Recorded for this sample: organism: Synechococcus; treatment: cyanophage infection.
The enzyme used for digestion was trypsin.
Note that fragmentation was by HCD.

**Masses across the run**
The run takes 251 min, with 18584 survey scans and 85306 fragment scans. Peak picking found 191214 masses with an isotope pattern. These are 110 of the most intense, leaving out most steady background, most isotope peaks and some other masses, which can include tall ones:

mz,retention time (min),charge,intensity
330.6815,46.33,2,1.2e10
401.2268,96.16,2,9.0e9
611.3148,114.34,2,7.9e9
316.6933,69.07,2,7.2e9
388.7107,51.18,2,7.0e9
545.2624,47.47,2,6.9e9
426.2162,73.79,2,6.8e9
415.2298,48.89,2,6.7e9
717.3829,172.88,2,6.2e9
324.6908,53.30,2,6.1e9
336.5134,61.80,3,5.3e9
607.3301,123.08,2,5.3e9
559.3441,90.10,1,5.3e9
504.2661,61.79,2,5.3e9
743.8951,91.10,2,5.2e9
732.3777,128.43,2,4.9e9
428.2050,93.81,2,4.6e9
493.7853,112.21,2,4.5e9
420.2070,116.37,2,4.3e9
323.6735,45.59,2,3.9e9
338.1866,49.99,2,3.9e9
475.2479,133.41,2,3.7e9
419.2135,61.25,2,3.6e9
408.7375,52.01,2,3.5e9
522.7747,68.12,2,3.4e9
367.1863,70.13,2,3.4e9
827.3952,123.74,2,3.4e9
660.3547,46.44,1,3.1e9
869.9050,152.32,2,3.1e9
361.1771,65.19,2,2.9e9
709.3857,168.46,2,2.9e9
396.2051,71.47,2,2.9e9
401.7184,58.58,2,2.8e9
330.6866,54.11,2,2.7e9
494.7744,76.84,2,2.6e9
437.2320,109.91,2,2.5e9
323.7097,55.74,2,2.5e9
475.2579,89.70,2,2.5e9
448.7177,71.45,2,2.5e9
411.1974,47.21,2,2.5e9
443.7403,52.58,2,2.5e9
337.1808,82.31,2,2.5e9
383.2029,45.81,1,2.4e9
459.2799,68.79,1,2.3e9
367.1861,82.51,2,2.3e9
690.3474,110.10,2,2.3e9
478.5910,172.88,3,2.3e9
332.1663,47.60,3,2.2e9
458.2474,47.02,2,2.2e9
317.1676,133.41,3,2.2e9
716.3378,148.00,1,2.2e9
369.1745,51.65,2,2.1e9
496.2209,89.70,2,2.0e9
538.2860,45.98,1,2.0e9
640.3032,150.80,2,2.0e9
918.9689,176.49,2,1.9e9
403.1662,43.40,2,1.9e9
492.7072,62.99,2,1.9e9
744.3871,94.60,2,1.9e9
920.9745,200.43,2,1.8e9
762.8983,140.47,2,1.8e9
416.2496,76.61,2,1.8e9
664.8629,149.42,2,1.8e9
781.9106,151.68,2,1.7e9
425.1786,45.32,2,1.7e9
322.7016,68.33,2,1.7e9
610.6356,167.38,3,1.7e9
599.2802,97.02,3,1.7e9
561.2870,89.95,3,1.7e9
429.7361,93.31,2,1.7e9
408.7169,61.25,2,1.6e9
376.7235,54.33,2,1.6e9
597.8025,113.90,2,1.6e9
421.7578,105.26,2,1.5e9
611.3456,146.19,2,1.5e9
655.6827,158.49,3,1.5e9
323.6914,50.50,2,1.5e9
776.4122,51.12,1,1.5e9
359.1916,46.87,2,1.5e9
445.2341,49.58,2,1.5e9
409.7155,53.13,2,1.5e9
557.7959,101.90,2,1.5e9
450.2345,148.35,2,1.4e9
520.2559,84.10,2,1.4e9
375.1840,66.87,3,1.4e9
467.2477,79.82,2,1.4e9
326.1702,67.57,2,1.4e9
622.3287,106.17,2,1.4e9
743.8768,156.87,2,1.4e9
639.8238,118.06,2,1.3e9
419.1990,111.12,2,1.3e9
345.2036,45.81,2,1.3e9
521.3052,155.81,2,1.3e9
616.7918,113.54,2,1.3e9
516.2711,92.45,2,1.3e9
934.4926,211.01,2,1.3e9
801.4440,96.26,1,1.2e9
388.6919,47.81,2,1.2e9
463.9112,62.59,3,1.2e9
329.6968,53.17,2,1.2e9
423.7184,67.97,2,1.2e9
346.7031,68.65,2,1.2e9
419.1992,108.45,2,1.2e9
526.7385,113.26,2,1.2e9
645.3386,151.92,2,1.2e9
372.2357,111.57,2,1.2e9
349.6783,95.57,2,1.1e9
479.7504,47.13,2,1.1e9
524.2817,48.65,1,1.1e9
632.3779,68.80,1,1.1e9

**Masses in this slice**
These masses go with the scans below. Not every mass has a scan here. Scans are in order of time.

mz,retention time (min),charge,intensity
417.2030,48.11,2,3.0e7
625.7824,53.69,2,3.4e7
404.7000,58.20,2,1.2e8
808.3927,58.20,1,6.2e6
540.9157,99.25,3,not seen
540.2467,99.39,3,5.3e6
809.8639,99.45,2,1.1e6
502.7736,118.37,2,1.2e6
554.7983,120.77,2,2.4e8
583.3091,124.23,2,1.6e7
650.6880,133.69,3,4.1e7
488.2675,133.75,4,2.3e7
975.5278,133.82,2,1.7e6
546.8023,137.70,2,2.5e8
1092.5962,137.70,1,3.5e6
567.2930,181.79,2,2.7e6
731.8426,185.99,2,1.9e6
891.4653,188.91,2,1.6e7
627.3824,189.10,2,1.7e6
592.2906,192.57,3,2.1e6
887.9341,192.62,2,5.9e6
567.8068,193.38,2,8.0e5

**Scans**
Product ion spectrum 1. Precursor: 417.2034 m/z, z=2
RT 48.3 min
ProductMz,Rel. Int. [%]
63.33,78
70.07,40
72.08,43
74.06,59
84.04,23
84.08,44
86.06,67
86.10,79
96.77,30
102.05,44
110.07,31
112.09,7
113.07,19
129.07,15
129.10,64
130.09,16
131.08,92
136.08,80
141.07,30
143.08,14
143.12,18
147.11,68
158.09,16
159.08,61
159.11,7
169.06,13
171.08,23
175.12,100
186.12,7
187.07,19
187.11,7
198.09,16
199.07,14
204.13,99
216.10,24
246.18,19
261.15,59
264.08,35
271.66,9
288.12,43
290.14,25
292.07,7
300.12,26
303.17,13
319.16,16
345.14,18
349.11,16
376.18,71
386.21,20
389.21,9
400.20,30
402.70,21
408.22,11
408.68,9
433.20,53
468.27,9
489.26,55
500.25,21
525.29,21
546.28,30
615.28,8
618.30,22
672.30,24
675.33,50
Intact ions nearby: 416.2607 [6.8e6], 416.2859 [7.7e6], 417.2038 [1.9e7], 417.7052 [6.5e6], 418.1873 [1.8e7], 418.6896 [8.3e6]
Fragment ions:
  147.11 y1 +K
  204.13 y2 +G
  319.16 y3 +D
  376.18 y4 +G
  489.26 y5 +I
  618.30 y6 +E
  675.33 y7 +G
  159.08 b1 +(cam)-T
  216.10 b2 +G
  345.14 b3 +E
  129.10 y1-H2O
  130.09 y1-NH3
  186.12 y2-H2O
  187.11 y2-NH3
  198.09 b2-H2O
  131.08 a1
  74.06 imm T
  84.04 imm E-H2O
  84.08 imm K-NH3
  86.10 imm L/I
  102.05 imm E
Putative peptide: (cam)-TGEIGDGK, probability 75%

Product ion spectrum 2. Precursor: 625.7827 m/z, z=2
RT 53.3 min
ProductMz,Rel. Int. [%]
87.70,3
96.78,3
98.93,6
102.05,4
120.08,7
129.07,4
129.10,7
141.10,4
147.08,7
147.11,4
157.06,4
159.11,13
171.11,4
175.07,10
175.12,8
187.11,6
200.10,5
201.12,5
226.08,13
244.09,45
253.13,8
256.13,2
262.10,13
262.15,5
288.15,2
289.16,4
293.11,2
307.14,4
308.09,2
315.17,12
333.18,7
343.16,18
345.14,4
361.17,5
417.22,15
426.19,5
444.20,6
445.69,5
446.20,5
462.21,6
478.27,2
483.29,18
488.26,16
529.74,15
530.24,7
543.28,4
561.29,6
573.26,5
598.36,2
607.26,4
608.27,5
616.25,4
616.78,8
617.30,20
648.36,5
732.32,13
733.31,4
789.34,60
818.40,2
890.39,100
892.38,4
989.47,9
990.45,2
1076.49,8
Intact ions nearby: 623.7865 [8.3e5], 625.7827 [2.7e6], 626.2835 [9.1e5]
Fragment ions: none made
Putative peptide: unknown

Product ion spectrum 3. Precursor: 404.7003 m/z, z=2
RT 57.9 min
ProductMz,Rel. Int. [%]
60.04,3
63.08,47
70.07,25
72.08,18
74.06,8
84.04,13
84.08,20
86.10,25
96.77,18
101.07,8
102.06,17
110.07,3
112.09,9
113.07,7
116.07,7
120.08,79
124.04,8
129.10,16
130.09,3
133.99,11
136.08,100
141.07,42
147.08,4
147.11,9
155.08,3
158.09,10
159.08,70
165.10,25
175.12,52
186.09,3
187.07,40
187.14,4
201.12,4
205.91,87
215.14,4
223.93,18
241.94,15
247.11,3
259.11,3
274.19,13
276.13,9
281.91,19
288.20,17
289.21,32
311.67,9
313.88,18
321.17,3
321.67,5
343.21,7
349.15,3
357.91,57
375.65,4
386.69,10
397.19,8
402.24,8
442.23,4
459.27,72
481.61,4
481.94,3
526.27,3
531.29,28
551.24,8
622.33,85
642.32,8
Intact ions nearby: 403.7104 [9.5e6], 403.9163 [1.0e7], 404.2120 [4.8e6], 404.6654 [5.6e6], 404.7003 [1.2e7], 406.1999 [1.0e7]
Fragment ions:
  175.12 y1 +R
  274.19 y2 +V
  402.24 y3 +Q
  459.27 y4 +G
  622.33 y5 +Y
  311.67 y5++
  187.07 b2 +GE
  158.09 y1-NH3
  159.08 a2
  72.08 imm V
  84.04 imm E-H2O
  101.07 imm Q
  102.06 imm E
  112.09 imm R-NH3
  136.08 imm Y
Putative peptide: GEYGQVR, probability 95%

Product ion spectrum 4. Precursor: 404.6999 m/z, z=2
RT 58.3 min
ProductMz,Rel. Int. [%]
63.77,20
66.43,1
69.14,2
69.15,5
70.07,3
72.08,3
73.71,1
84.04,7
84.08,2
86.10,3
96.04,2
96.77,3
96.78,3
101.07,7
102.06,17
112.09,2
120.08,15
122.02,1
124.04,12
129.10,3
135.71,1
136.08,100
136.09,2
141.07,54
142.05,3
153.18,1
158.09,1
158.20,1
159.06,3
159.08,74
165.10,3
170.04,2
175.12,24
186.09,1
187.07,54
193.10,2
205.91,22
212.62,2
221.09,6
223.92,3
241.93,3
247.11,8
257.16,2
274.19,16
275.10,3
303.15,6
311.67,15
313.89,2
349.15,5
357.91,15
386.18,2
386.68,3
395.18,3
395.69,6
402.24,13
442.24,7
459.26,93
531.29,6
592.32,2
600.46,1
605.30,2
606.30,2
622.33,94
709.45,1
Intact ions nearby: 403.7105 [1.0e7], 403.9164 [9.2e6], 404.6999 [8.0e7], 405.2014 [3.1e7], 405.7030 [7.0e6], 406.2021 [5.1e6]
Same precursor as scan 3 and at about the same time. The peaks in common include that scan's b2, y1, y2, y3, y4, y5 and y5++.
Fragment ions:
  175.12 y1 +R
  274.19 y2 +V
  402.24 y3 +Q
  459.26 y4 +G
  622.33 y5 +Y
  311.67 y5++
  187.07 b2 +GE
  158.09 y1-NH3
  257.16 y2-NH3
  442.24 y4-NH3
  605.30 y5-NH3
  303.15 y5-NH3++
  159.08 a2
  395.69 precursor-H2O++
  193.10 int. YG-CO
  221.09 int. YG
  349.15 int. YGQ
  72.08 imm V
  84.04 imm E-H2O
  101.07 imm Q
  102.06 imm E
  112.09 imm R-NH3
  136.08 imm Y
Putative peptide: GEYGQVR, probability 99%

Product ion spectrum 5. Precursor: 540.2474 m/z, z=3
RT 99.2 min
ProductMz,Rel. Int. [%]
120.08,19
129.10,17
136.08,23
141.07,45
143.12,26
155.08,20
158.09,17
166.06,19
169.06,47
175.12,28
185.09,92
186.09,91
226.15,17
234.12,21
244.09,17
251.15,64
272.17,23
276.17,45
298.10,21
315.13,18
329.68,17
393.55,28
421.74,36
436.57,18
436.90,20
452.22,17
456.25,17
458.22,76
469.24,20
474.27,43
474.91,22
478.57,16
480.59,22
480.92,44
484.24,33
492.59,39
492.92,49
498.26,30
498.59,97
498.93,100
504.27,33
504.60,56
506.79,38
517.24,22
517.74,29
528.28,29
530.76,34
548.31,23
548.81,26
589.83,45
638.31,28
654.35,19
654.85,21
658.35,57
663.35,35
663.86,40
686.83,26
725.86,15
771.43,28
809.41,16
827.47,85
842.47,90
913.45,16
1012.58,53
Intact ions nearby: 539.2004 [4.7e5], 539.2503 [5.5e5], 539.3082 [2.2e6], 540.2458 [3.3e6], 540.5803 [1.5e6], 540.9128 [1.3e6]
Fragment ions:
  175.12 y1 +R
  276.17 y2 +T
  474.27 y4 +PT
  913.45 y9
  530.76 y10++ +F
  638.31 y13++ +GSA
  686.83 y14++ +P
  458.22 y14+++
  158.09 y1-NH3
  120.08 imm F
Putative peptide: MDPGSAFGTGSHPTTR, probability 90%

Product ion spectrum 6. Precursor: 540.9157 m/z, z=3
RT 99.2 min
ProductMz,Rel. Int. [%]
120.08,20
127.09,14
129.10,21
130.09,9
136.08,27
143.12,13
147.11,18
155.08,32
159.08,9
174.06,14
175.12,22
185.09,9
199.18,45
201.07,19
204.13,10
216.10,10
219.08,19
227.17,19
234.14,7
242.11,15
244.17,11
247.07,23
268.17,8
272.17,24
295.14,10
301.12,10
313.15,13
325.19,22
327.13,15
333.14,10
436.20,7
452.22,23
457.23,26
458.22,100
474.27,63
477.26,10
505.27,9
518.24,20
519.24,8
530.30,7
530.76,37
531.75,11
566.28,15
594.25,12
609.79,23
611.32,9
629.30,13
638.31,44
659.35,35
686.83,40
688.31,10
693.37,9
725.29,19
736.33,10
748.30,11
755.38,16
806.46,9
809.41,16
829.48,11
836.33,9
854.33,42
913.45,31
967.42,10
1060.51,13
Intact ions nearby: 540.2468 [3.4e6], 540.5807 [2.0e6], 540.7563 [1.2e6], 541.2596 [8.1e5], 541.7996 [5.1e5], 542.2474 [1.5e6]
Fragment ions:
  175.12 y1 +R
  474.27 y4 +PTT
  611.32 y5 +H
  755.38 y7 +GS
  913.45 y9 +GT
  457.23 y9++
  1060.51 y10 +F
  530.76 y10++
  566.28 y11++ +A
  609.79 y12++ +S
  638.31 y13++ +G
  686.83 y14++ +P
  458.22 y14+++
  247.07 b2 +MD
  629.30 y13-H2O++
  219.08 a2
  216.10 int. GSA
  242.11 int. PGS
  313.15 int. PGSA
  120.08 imm F
Putative peptide: MDPGSAFGTGSHPTTR at M+2, probability 99%

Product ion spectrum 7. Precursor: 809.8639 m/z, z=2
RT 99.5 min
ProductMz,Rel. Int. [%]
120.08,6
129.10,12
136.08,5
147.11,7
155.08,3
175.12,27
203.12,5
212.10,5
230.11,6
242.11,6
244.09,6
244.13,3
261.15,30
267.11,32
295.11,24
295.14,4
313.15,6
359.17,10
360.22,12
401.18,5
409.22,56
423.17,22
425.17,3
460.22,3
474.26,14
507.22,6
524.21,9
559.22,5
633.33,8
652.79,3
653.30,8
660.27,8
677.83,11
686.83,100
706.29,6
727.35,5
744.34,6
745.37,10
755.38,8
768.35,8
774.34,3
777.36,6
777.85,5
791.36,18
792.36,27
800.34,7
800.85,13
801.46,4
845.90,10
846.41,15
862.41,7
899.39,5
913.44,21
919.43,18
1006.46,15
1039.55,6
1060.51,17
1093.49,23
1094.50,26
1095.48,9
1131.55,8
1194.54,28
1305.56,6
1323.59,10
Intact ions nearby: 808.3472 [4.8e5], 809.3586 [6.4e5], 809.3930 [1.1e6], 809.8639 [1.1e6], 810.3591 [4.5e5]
Same neutral mass as scan 5, in a different charge state and at about the same time. Recurring here: scan 5's y1, y4, y9 and y14++.
Fragment ions:
  175.12 y1 +R
  474.26 y4 +PTT
  755.38 y7 +GSH
  913.44 y9 +GT
  1060.51 y10 +F
  1131.55 y11 +A
  686.83 y14++ +PGS
  744.34 y15++ +D
  559.22 b6
  706.29 b7 +F
  677.83 y14-H2O++
  242.11 int. PGS
  460.22 int. PGSAF
  120.08 imm F
Putative peptide: MDPGSAFGTGSHPTTR, probability 99%

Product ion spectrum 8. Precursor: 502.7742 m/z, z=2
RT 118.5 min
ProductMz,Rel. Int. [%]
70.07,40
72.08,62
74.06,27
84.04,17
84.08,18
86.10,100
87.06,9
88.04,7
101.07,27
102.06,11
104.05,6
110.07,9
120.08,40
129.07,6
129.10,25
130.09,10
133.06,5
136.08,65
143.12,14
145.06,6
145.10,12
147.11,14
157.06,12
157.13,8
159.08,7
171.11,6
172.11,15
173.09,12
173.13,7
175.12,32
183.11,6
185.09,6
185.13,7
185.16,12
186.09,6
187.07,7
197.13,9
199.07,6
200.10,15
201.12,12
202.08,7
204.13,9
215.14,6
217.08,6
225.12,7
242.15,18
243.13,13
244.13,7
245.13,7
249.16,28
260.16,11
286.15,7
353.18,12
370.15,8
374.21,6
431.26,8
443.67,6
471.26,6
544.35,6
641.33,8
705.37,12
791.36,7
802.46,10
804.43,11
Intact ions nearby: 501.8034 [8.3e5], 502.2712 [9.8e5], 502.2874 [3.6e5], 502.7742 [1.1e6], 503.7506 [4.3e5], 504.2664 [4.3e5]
Fragment ions: none made
Putative peptide: unidentified

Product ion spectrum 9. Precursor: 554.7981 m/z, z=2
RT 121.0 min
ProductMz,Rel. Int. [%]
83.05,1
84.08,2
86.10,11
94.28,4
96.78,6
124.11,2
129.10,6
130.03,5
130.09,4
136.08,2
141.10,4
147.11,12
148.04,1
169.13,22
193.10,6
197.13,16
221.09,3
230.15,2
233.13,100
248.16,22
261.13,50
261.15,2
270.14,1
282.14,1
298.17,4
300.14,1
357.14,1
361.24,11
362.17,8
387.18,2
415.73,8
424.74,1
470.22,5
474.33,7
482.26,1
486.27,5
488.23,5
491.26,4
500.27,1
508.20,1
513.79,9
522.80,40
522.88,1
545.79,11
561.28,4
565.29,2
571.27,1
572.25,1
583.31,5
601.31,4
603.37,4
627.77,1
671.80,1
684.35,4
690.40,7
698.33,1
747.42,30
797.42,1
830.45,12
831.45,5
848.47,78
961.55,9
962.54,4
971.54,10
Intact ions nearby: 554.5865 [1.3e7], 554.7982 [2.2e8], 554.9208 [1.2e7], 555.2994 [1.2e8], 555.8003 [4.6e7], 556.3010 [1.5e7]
Fragment ions:
  147.11 y1 +K
  248.16 y2 +T
  361.24 y3 +L
  474.33 y4 +L
  690.40 y6 +TD
  747.42 y7 +G
  848.47 y8 +T
  424.74 y8++
  961.55 y9 +L
  261.13 b2 +M(ox)L
  362.17 b3 +T
  129.10 y1-H2O
  130.09 y1-NH3
  230.15 y2-H2O
  830.45 y8-H2O
  831.45 y8-NH3
  415.73 y8-H2O++
  197.13 b2-CH4SO
  298.17 b3-CH4SO
  571.27 b6-CH4SO
  233.13 a2
  522.80 precursor-CH4SO++
  545.79 precursor-H2O++
  387.18 int. GTDL
  84.08 imm K-NH3
  86.10 imm L/I
Putative peptide: M(ox)LTGTDLLTK, probability 99%

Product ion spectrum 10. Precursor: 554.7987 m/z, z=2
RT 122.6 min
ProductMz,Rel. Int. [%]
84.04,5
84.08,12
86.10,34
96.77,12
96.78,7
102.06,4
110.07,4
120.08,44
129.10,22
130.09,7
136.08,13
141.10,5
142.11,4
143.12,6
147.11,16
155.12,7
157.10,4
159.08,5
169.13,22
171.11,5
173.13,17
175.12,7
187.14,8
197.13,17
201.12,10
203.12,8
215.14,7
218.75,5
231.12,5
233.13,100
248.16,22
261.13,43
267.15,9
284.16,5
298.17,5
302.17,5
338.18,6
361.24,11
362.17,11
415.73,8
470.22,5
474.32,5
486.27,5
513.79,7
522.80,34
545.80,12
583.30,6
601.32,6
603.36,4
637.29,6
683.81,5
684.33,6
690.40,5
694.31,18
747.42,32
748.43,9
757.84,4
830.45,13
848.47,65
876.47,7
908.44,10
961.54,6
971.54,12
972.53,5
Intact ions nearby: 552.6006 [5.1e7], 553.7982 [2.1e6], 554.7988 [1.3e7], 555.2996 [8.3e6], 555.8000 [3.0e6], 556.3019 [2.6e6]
The same precursor as scan 9, but 2 min later. The peaks in common include that scan's y1, y2, y3, y4, y6, y7, y8 and y9.
Fragment ions:
  147.11 y1 +K
  248.16 y2 +T
  361.24 y3 +L
  474.32 y4 +L
  690.40 y6 +TD
  747.42 y7 +G
  848.47 y8 +T
  961.54 y9 +L
  261.13 b2 +M(ox)L
  362.17 b3 +T
  129.10 y1-H2O
  130.09 y1-NH3
  830.45 y8-H2O
  415.73 y8-H2O++
  197.13 b2-CH4SO
  298.17 b3-CH4SO
  233.13 a2
  522.80 precursor-CH4SO++
  545.80 precursor-H2O++
  159.08 int. TG
  187.14 int. LT-CO
  215.14 int. LT
  84.08 imm K-NH3
  86.10 imm L/I
Putative peptide: M(ox)LTGTDLLTK, probability 99%

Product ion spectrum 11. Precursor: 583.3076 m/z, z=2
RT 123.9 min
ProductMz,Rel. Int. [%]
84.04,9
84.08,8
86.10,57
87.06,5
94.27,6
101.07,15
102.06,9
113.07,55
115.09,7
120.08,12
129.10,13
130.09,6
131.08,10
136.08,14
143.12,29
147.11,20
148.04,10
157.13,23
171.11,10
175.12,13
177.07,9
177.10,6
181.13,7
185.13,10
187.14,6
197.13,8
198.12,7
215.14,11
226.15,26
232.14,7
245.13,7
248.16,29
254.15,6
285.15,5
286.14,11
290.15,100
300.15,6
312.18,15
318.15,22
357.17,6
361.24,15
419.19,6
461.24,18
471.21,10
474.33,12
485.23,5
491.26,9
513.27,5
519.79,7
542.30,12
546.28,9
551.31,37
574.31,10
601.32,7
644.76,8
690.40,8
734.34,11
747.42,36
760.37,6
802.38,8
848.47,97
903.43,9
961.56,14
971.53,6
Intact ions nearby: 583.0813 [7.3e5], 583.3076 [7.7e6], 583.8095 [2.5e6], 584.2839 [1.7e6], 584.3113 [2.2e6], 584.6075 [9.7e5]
Relative to scan 10, this peptide measures about 57.02 Da heavier. Shared peaks include that scan's y1, y2, y3, y4, y6, y7, y8 and y9. Shifted by that mass: scan 10's b2 to 318.15, b3 to 419.19.
Fragment ions:
  147.11 y1 +K
  248.16 y2 +T
  361.24 y3 +L
  474.33 y4 +L
  690.40 y6 +TD
  747.42 y7 +G
  848.47 y8 +T
  961.56 y9 +L
  318.15 b2 +(cam)-M(ox)L
  419.19 b3 +T
  129.10 y1-H2O
  130.09 y1-NH3
  254.15 b2-CH4SO
  177.07 a1
  290.15 a2
  551.31 precursor-CH4SO++
  574.31 precursor-H2O++
  187.14 int. LT-CO
  197.13 int. LT-H2O
  215.14 int. LT
  84.08 imm K-NH3
  86.10 imm L/I
Putative peptide: (cam)-M(ox)LTGTDLLTK, probability 90%

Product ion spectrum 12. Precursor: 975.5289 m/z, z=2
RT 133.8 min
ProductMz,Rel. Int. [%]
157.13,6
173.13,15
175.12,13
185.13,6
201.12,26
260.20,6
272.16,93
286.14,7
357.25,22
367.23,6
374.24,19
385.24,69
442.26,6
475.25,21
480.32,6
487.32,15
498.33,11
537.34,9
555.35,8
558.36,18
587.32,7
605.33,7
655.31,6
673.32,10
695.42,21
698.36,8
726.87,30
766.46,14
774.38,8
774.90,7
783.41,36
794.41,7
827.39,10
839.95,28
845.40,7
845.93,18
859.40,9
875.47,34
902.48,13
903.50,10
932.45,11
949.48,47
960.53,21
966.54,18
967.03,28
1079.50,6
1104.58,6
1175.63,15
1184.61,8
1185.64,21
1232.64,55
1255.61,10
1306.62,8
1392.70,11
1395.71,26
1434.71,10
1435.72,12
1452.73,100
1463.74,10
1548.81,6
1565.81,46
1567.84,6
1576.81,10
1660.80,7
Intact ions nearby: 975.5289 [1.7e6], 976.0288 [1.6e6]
Fragment ions:
  260.20 y2 +LK
  374.24 y3 +N
  487.32 y4 +L
  558.36 y5 +A
  695.42 y6 +H
  766.46 y7 +A
  903.50 y8 +H
  960.53 y9 +G
  1175.63 y11 +SQ
  1232.64 y12 +G
  1395.71 y13 +Y
  698.36 y13++
  1452.73 y14 +G
  726.87 y14++
  1565.81 y15 +I
  783.41 y15++
  839.95 y16++ +I
  875.47 y17++ +A
  201.12 b2 +TV
  272.16 b3 +A
  385.24 b4 +I
  498.33 b5 +I
  555.35 b6 +G
  1184.61 b12
  1392.70 b14 +AH
  1463.74 b15 +A
  1576.81 b16 +L
  845.93 b17++ +N
  902.48 b18++ +L
  1434.71 y14-H2O
  774.90 y15-NH3++
  367.23 b4-H2O
  480.32 b5-H2O
  537.34 b6-H2O
  173.13 a2
  357.25 a4
  1548.81 a16
  157.13 int. AI-CO
  185.13 int. AI
  1435.72 y14-H2O isotope
Putative peptide: TVAIIGYGSQGHAHALNLK, probability 99%

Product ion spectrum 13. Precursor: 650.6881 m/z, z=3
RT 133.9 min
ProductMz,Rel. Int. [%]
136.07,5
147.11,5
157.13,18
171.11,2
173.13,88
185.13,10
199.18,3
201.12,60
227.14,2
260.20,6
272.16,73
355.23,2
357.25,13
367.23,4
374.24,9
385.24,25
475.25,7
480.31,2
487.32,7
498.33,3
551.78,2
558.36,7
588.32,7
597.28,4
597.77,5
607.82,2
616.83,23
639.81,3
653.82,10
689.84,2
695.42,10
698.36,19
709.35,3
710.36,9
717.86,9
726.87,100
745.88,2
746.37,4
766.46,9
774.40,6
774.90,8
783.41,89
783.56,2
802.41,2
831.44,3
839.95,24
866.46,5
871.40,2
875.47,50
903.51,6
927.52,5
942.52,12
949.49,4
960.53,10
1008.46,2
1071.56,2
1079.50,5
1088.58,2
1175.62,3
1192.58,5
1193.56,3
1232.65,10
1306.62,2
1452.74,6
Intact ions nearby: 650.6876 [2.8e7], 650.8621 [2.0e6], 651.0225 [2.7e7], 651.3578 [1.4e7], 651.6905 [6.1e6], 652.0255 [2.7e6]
Same neutral mass as scan 12, at another charge and at about the same time. The peaks in common include that scan's y11, y12, y13++, y14, y14++, y15++, y16++ and y17++.
Fragment ions:
  147.11 y1 +K
  260.20 y2 +L
  374.24 y3 +N
  487.32 y4 +L
  558.36 y5 +A
  695.42 y6 +H
  766.46 y7 +A
  903.51 y8 +H
  960.53 y9 +G
  1175.62 y11 +SQ
  588.32 y11++
  1232.65 y12 +G
  616.83 y12++
  698.36 y13++ +Y
  1452.74 y14 +G
  726.87 y14++
  783.41 y15++ +I
  839.95 y16++ +I
  875.47 y17++ +A
  201.12 b2 +TV
  272.16 b3 +A
  385.24 b4 +I
  498.33 b5 +I
  1071.56 y10-NH3
  607.82 y12-H2O++
  689.84 y13-NH3++
  717.86 y14-H2O++
  774.40 y15-H2O++
  774.90 y15-NH3++
  831.44 y16-NH3++
  866.46 y17-H2O++
  367.23 b4-H2O
  480.31 b5-H2O
  173.13 a2
  357.25 a4
  157.13 int. AI-CO
  171.11 int. VA
  185.13 int. AI
  355.23 int. AIIG
  136.07 imm Y
Putative peptide: TVAIIGYGSQGHAHALNLK, probability 99%

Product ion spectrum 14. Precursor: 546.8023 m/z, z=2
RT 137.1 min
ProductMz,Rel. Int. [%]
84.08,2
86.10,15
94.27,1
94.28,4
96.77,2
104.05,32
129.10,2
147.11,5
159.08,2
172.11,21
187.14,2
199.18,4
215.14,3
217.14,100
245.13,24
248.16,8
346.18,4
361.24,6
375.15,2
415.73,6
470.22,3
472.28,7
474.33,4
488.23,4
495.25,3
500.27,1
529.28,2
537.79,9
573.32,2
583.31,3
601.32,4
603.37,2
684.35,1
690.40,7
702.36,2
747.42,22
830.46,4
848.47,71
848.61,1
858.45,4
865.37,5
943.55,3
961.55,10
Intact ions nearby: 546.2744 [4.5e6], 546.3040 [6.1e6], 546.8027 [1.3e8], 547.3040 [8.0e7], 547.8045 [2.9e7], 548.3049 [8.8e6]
Against scan 9, this peptide measures about 15.99 Da lighter. Shared peaks include that scan's y1, y2, y3, y4, y6, y7, y8 and y9. Shifted by that mass: that scan's b2 to 245.13, b3 to 346.18.
Fragment ions:
  147.11 y1 +K
  248.16 y2 +T
  361.24 y3 +L
  474.33 y4 +L
  690.40 y6 +TD
  747.42 y7 +G
  848.47 y8 +T
  961.55 y9 +L
  245.13 b2 +ML
  346.18 b3 +T
  129.10 y1-H2O
  830.46 y8-H2O
  415.73 y8-H2O++
  943.55 y9-H2O
  472.28 y9-H2O++
  217.14 a2
  537.79 precursor-H2O++
  159.08 int. TG
  187.14 int. LT-CO
  215.14 int. LT
  375.15 int. TGTD
  84.08 imm K-NH3
  86.10 imm L/I
  104.05 imm M
Putative peptide: MLTGTDLLTK, probability 99%

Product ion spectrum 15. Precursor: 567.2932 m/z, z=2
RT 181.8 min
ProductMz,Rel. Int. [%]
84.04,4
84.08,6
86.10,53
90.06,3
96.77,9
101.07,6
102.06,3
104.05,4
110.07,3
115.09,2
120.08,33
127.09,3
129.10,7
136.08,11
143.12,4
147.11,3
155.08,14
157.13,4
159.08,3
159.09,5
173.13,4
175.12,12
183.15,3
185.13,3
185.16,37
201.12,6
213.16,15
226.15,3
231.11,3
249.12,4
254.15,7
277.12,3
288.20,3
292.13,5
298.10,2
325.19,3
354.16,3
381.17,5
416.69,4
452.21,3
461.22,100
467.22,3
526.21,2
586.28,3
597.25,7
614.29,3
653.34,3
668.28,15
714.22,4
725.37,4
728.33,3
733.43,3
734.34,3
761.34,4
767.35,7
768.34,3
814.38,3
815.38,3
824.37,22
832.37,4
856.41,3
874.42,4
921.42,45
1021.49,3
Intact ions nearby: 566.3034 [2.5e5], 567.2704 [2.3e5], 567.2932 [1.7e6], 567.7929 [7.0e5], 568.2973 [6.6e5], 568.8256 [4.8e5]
Fragment ions:
  90.06 y1 +A
  298.10 y3 +D(na)A
  526.21 y5 +LD
  597.25 y6 +A
  668.28 y7 +A
  767.35 y8 +V
  824.37 y9 +G
  921.42 y10 +P
  213.16 b2 +VL
  185.16 a2
  254.15 int. PGV
  325.19 int. PGVA
  86.10 imm L/I
Putative peptide: VLPGVAALDDAA with a sodium ion in place of a proton (+21.982 Da); the site is not settled, probability 90%

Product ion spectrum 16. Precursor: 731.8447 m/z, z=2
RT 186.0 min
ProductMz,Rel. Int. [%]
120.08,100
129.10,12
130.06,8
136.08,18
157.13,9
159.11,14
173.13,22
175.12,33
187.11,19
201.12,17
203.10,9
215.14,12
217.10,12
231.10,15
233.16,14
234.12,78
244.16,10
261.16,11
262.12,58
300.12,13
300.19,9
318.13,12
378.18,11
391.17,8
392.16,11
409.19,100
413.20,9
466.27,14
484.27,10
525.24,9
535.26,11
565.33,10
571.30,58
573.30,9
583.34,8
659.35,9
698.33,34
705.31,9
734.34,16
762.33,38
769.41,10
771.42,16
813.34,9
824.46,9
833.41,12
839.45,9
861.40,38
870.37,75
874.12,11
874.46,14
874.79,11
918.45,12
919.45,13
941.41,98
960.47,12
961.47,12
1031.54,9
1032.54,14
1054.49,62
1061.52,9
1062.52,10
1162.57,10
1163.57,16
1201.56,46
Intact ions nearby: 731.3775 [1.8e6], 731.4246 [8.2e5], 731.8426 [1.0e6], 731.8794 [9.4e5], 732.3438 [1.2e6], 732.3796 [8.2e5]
Fragment ions:
  175.12 y1 +R
  535.26 y4 +TMQ
  698.33 y5 +Y
  870.37 y7 +GD
  941.41 y8 +A
  1054.49 y9 +L
  1201.56 y10 +F
  262.12 b2 +NF
  409.19 b3 +F
  391.17 b3-H2O
  392.16 b3-NH3
  234.12 a2
  233.16 int. FL-CO
  261.16 int. FL
  120.08 imm F
  136.08 imm Y
Putative peptide: NFFLAGDYTMQR, probability 99%

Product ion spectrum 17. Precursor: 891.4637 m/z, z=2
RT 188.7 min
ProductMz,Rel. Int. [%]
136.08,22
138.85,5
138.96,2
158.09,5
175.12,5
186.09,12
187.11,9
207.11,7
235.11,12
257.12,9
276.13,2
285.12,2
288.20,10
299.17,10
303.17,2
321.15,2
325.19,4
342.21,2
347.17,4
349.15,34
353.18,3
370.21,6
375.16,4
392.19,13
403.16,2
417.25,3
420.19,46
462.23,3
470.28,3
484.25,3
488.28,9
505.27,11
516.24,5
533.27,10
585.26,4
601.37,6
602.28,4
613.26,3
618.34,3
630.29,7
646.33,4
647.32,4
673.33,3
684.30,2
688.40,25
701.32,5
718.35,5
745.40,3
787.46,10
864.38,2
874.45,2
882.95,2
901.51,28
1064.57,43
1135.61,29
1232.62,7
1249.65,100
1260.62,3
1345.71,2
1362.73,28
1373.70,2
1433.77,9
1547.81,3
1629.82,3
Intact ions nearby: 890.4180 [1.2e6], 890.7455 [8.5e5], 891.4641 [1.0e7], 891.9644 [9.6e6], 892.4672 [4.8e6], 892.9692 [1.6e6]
Fragment ions:
  175.12 y1 +R
  347.17 y3 +DG
  533.27 y5 +VS
  1232.62 y12
  1345.71 y13 +L
  299.17 b3 +IAN
  158.09 y1-NH3
  516.24 y5-NH3
  646.33 b6-H2O
  647.32 b6-NH3
Putative peptide: IANHLDSQGIKAVSDGR at M+1, probability 50%

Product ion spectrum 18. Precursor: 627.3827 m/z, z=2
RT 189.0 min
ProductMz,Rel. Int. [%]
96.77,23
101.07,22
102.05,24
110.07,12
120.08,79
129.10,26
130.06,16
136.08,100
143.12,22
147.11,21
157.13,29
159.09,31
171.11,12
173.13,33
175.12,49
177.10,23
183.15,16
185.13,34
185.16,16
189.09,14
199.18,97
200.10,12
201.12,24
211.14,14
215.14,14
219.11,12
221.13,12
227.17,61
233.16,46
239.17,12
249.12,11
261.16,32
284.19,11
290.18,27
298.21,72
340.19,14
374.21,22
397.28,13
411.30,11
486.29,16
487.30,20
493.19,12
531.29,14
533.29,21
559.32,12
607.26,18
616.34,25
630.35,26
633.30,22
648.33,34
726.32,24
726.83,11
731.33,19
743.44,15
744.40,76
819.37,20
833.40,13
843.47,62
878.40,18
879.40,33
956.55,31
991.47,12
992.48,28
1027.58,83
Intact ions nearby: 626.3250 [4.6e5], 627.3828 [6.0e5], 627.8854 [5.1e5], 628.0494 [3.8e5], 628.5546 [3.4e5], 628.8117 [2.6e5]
Fragment ions:
  175.12 y1 +R
  374.21 y3 +AQ
  487.30 y4 +I
  616.34 y5 +E
  744.40 y6 +Q
  843.47 y7 +V
  956.55 y8 +L
  1027.58 y9 +A
  227.17 b2 +LI
  298.21 b3 +A
  411.30 b4 +L
  199.18 a2
  284.19 int. ALV
  397.28 int. IALV
  101.07 imm Q
  102.05 imm E
Putative peptide: LIALVQEIAQR, probability 99%

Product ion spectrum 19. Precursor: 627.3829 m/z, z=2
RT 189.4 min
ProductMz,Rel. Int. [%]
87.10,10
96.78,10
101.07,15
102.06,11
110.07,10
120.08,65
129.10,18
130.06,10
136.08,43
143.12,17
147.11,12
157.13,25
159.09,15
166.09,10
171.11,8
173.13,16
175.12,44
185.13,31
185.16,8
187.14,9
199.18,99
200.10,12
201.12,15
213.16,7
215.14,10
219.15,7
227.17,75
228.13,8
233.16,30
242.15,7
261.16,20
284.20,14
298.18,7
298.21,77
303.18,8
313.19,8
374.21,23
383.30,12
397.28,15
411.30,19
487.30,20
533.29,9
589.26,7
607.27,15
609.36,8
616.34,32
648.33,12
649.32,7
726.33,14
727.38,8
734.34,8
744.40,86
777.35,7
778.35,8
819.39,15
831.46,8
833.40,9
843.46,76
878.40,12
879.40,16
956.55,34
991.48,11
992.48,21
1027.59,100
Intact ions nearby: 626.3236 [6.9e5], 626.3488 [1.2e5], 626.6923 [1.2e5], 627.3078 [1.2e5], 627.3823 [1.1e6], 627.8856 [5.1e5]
Same precursor as scan 18 and at about the same time. Shared peaks include that scan's y1, y3, y4, y5, y6, y7, y8 and y9.
Fragment ions:
  175.12 y1 +R
  303.18 y2 +Q
  374.21 y3 +A
  487.30 y4 +I
  616.34 y5 +E
  744.40 y6 +Q
  843.46 y7 +V
  956.55 y8 +L
  1027.59 y9 +A
  227.17 b2 +LI
  298.21 b3 +A
  411.30 b4 +L
  727.38 y6-NH3
  199.18 a2
  383.30 a4
  157.13 int. IA-CO
  185.13 int. IA
  185.16 int. LV-CO
  200.10 int. AQ
  213.16 int. LV
  228.13 int. VQ
  284.20 int. ALV
  313.19 int. IAQ
  397.28 int. IALV
  101.07 imm Q
  102.06 imm E
Putative peptide: LIALVQEIAQR, probability 99%

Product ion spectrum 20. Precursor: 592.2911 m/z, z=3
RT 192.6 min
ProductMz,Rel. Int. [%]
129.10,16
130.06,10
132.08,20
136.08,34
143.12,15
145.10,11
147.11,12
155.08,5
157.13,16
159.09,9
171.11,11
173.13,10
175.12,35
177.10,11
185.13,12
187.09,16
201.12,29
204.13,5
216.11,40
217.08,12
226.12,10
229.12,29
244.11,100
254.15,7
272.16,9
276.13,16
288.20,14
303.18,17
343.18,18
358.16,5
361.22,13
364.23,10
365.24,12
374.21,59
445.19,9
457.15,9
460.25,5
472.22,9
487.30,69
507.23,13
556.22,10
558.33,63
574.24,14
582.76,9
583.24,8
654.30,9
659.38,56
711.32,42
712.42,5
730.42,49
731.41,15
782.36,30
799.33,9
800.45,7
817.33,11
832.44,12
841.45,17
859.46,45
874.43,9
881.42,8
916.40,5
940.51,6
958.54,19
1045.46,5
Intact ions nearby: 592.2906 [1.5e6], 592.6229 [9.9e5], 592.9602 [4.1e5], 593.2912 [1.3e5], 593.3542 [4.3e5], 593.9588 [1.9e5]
Fragment ions:
  175.12 y1 +R
  303.18 y2 +Q
  374.21 y3 +A
  487.30 y4 +L
  558.33 y5 +A
  659.38 y6 +T
  730.42 y7 +A
  859.46 y8 +E
  958.54 y9 +V
  244.11 b2 +GW
  343.18 b3 +V
  472.22 b4 +E
  817.33 b7 +ESE
  916.40 b8 +V
  841.45 y8-H2O
  799.33 b7-H2O
  216.11 a2
  157.13 int. AL-CO
  185.13 int. AL
  201.12 int. VE-CO
  217.08 int. ES
  229.12 int. VE
  358.16 int. VEE
  445.19 int. VEES
  159.09 imm W
Putative peptide: GWVEESEVEATALAQR, probability 99%

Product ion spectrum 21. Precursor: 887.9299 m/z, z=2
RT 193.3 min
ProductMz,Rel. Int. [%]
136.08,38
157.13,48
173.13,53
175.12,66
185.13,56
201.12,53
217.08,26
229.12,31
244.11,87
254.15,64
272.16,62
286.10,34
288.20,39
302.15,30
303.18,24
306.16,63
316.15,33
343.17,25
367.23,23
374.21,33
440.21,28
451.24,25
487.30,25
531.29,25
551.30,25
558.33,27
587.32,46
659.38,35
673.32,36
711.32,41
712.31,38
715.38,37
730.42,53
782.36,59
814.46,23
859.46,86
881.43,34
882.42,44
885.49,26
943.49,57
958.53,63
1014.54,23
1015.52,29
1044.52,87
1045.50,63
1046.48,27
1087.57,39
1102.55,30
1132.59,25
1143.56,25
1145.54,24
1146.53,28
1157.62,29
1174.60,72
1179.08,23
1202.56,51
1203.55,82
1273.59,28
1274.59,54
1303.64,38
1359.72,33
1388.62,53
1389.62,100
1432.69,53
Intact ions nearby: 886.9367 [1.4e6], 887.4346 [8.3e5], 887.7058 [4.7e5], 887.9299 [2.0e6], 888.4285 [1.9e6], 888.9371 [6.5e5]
Same neutral mass as scan 20, in a different charge state. Recurring here: scan 20's y2, y3, y4, y5, y6, y7, y8 and y9.
Fragment ions:
  175.12 y1 +R
  303.18 y2 +Q
  374.21 y3 +A
  487.30 y4 +L
  558.33 y5 +A
  659.38 y6 +T
  730.42 y7 +A
  859.46 y8 +E
  958.53 y9 +V
  1087.57 y10 +E
  1174.60 y11 +S
  1303.64 y12 +E
  1432.69 y13 +E
  244.11 b2 +GW
  343.17 b3 +V
  316.15 int. SEV
Putative peptide: GWVEESEVEATALAQR, probability 99%

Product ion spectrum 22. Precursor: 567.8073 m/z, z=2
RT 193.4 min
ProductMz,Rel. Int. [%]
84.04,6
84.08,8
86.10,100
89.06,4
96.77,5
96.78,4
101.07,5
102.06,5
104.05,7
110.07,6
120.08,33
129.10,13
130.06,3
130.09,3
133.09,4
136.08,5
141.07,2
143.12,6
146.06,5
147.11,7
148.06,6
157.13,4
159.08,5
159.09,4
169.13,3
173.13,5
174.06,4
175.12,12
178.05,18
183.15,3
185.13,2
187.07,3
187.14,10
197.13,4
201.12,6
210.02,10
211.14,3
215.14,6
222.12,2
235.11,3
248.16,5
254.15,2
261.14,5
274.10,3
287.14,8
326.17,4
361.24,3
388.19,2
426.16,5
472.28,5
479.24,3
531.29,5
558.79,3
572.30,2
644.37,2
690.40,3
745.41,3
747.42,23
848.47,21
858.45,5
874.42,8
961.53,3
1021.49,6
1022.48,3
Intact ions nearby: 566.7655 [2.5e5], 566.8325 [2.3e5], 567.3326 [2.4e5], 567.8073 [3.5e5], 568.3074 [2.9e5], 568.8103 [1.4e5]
Relative to scan 14, this peptide measures about 42.01 Da heavier. The peaks in common include scan 14's y1, y2, y3, y6, y7 and y8. Shifted by that mass: scan 14's b2 to 287.14, b3 to 388.19.
Fragment ions:
  147.11 y1 +K
  248.16 y2 +T
  361.24 y3 +L
  690.40 y6 +TDL
  747.42 y7 +G
  848.47 y8 +T
  174.06 b1 +(ac)-M
  287.14 b2 +L
  388.19 b3 +T
  129.10 y1-H2O
  130.09 y1-NH3
  472.28 y9-H2O++
  146.06 a1
  141.07 int. TG-H2O
  159.08 int. TG
  187.14 int. LT-CO
  197.13 int. LT-H2O
  215.14 int. LT
  274.10 int. GTD
  84.08 imm K-NH3
  86.10 imm L/I
  104.05 imm M
Putative peptide: (ac)-MLTGTDLLTK, probability 99%

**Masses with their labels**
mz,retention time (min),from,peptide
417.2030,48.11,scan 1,(cam)-TGEIGDGK (uncertain)
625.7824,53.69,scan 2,not assigned
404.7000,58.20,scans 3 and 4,GEYGQVR
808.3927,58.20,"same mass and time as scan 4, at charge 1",GEYGQVR
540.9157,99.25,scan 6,MDPGSAFGTGSHPTTR at M+2
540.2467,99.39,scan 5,MDPGSAFGTGSHPTTR
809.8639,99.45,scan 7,MDPGSAFGTGSHPTTR
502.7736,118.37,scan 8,not assigned
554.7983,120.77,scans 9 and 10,M(ox)LTGTDLLTK
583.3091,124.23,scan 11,(cam)-M(ox)LTGTDLLTK
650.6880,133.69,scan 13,TVAIIGYGSQGHAHALNLK
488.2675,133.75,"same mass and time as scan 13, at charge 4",TVAIIGYGSQGHAHALNLK
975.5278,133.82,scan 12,TVAIIGYGSQGHAHALNLK
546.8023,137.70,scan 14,MLTGTDLLTK
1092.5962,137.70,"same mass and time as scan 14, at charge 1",MLTGTDLLTK
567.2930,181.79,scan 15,VLPGVAALDDAA + a sodium ion in place of a proton (+21.982 Da) (site open)
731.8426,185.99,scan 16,NFFLAGDYTMQR
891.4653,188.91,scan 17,IANHLDSQGIKAVSDGR at M+1 (only a guess)
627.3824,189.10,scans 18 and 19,LIALVQEIAQR
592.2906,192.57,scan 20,GWVEESEVEATALAQR
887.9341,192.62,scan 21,GWVEESEVEATALAQR
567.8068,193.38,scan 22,(ac)-MLTGTDLLTK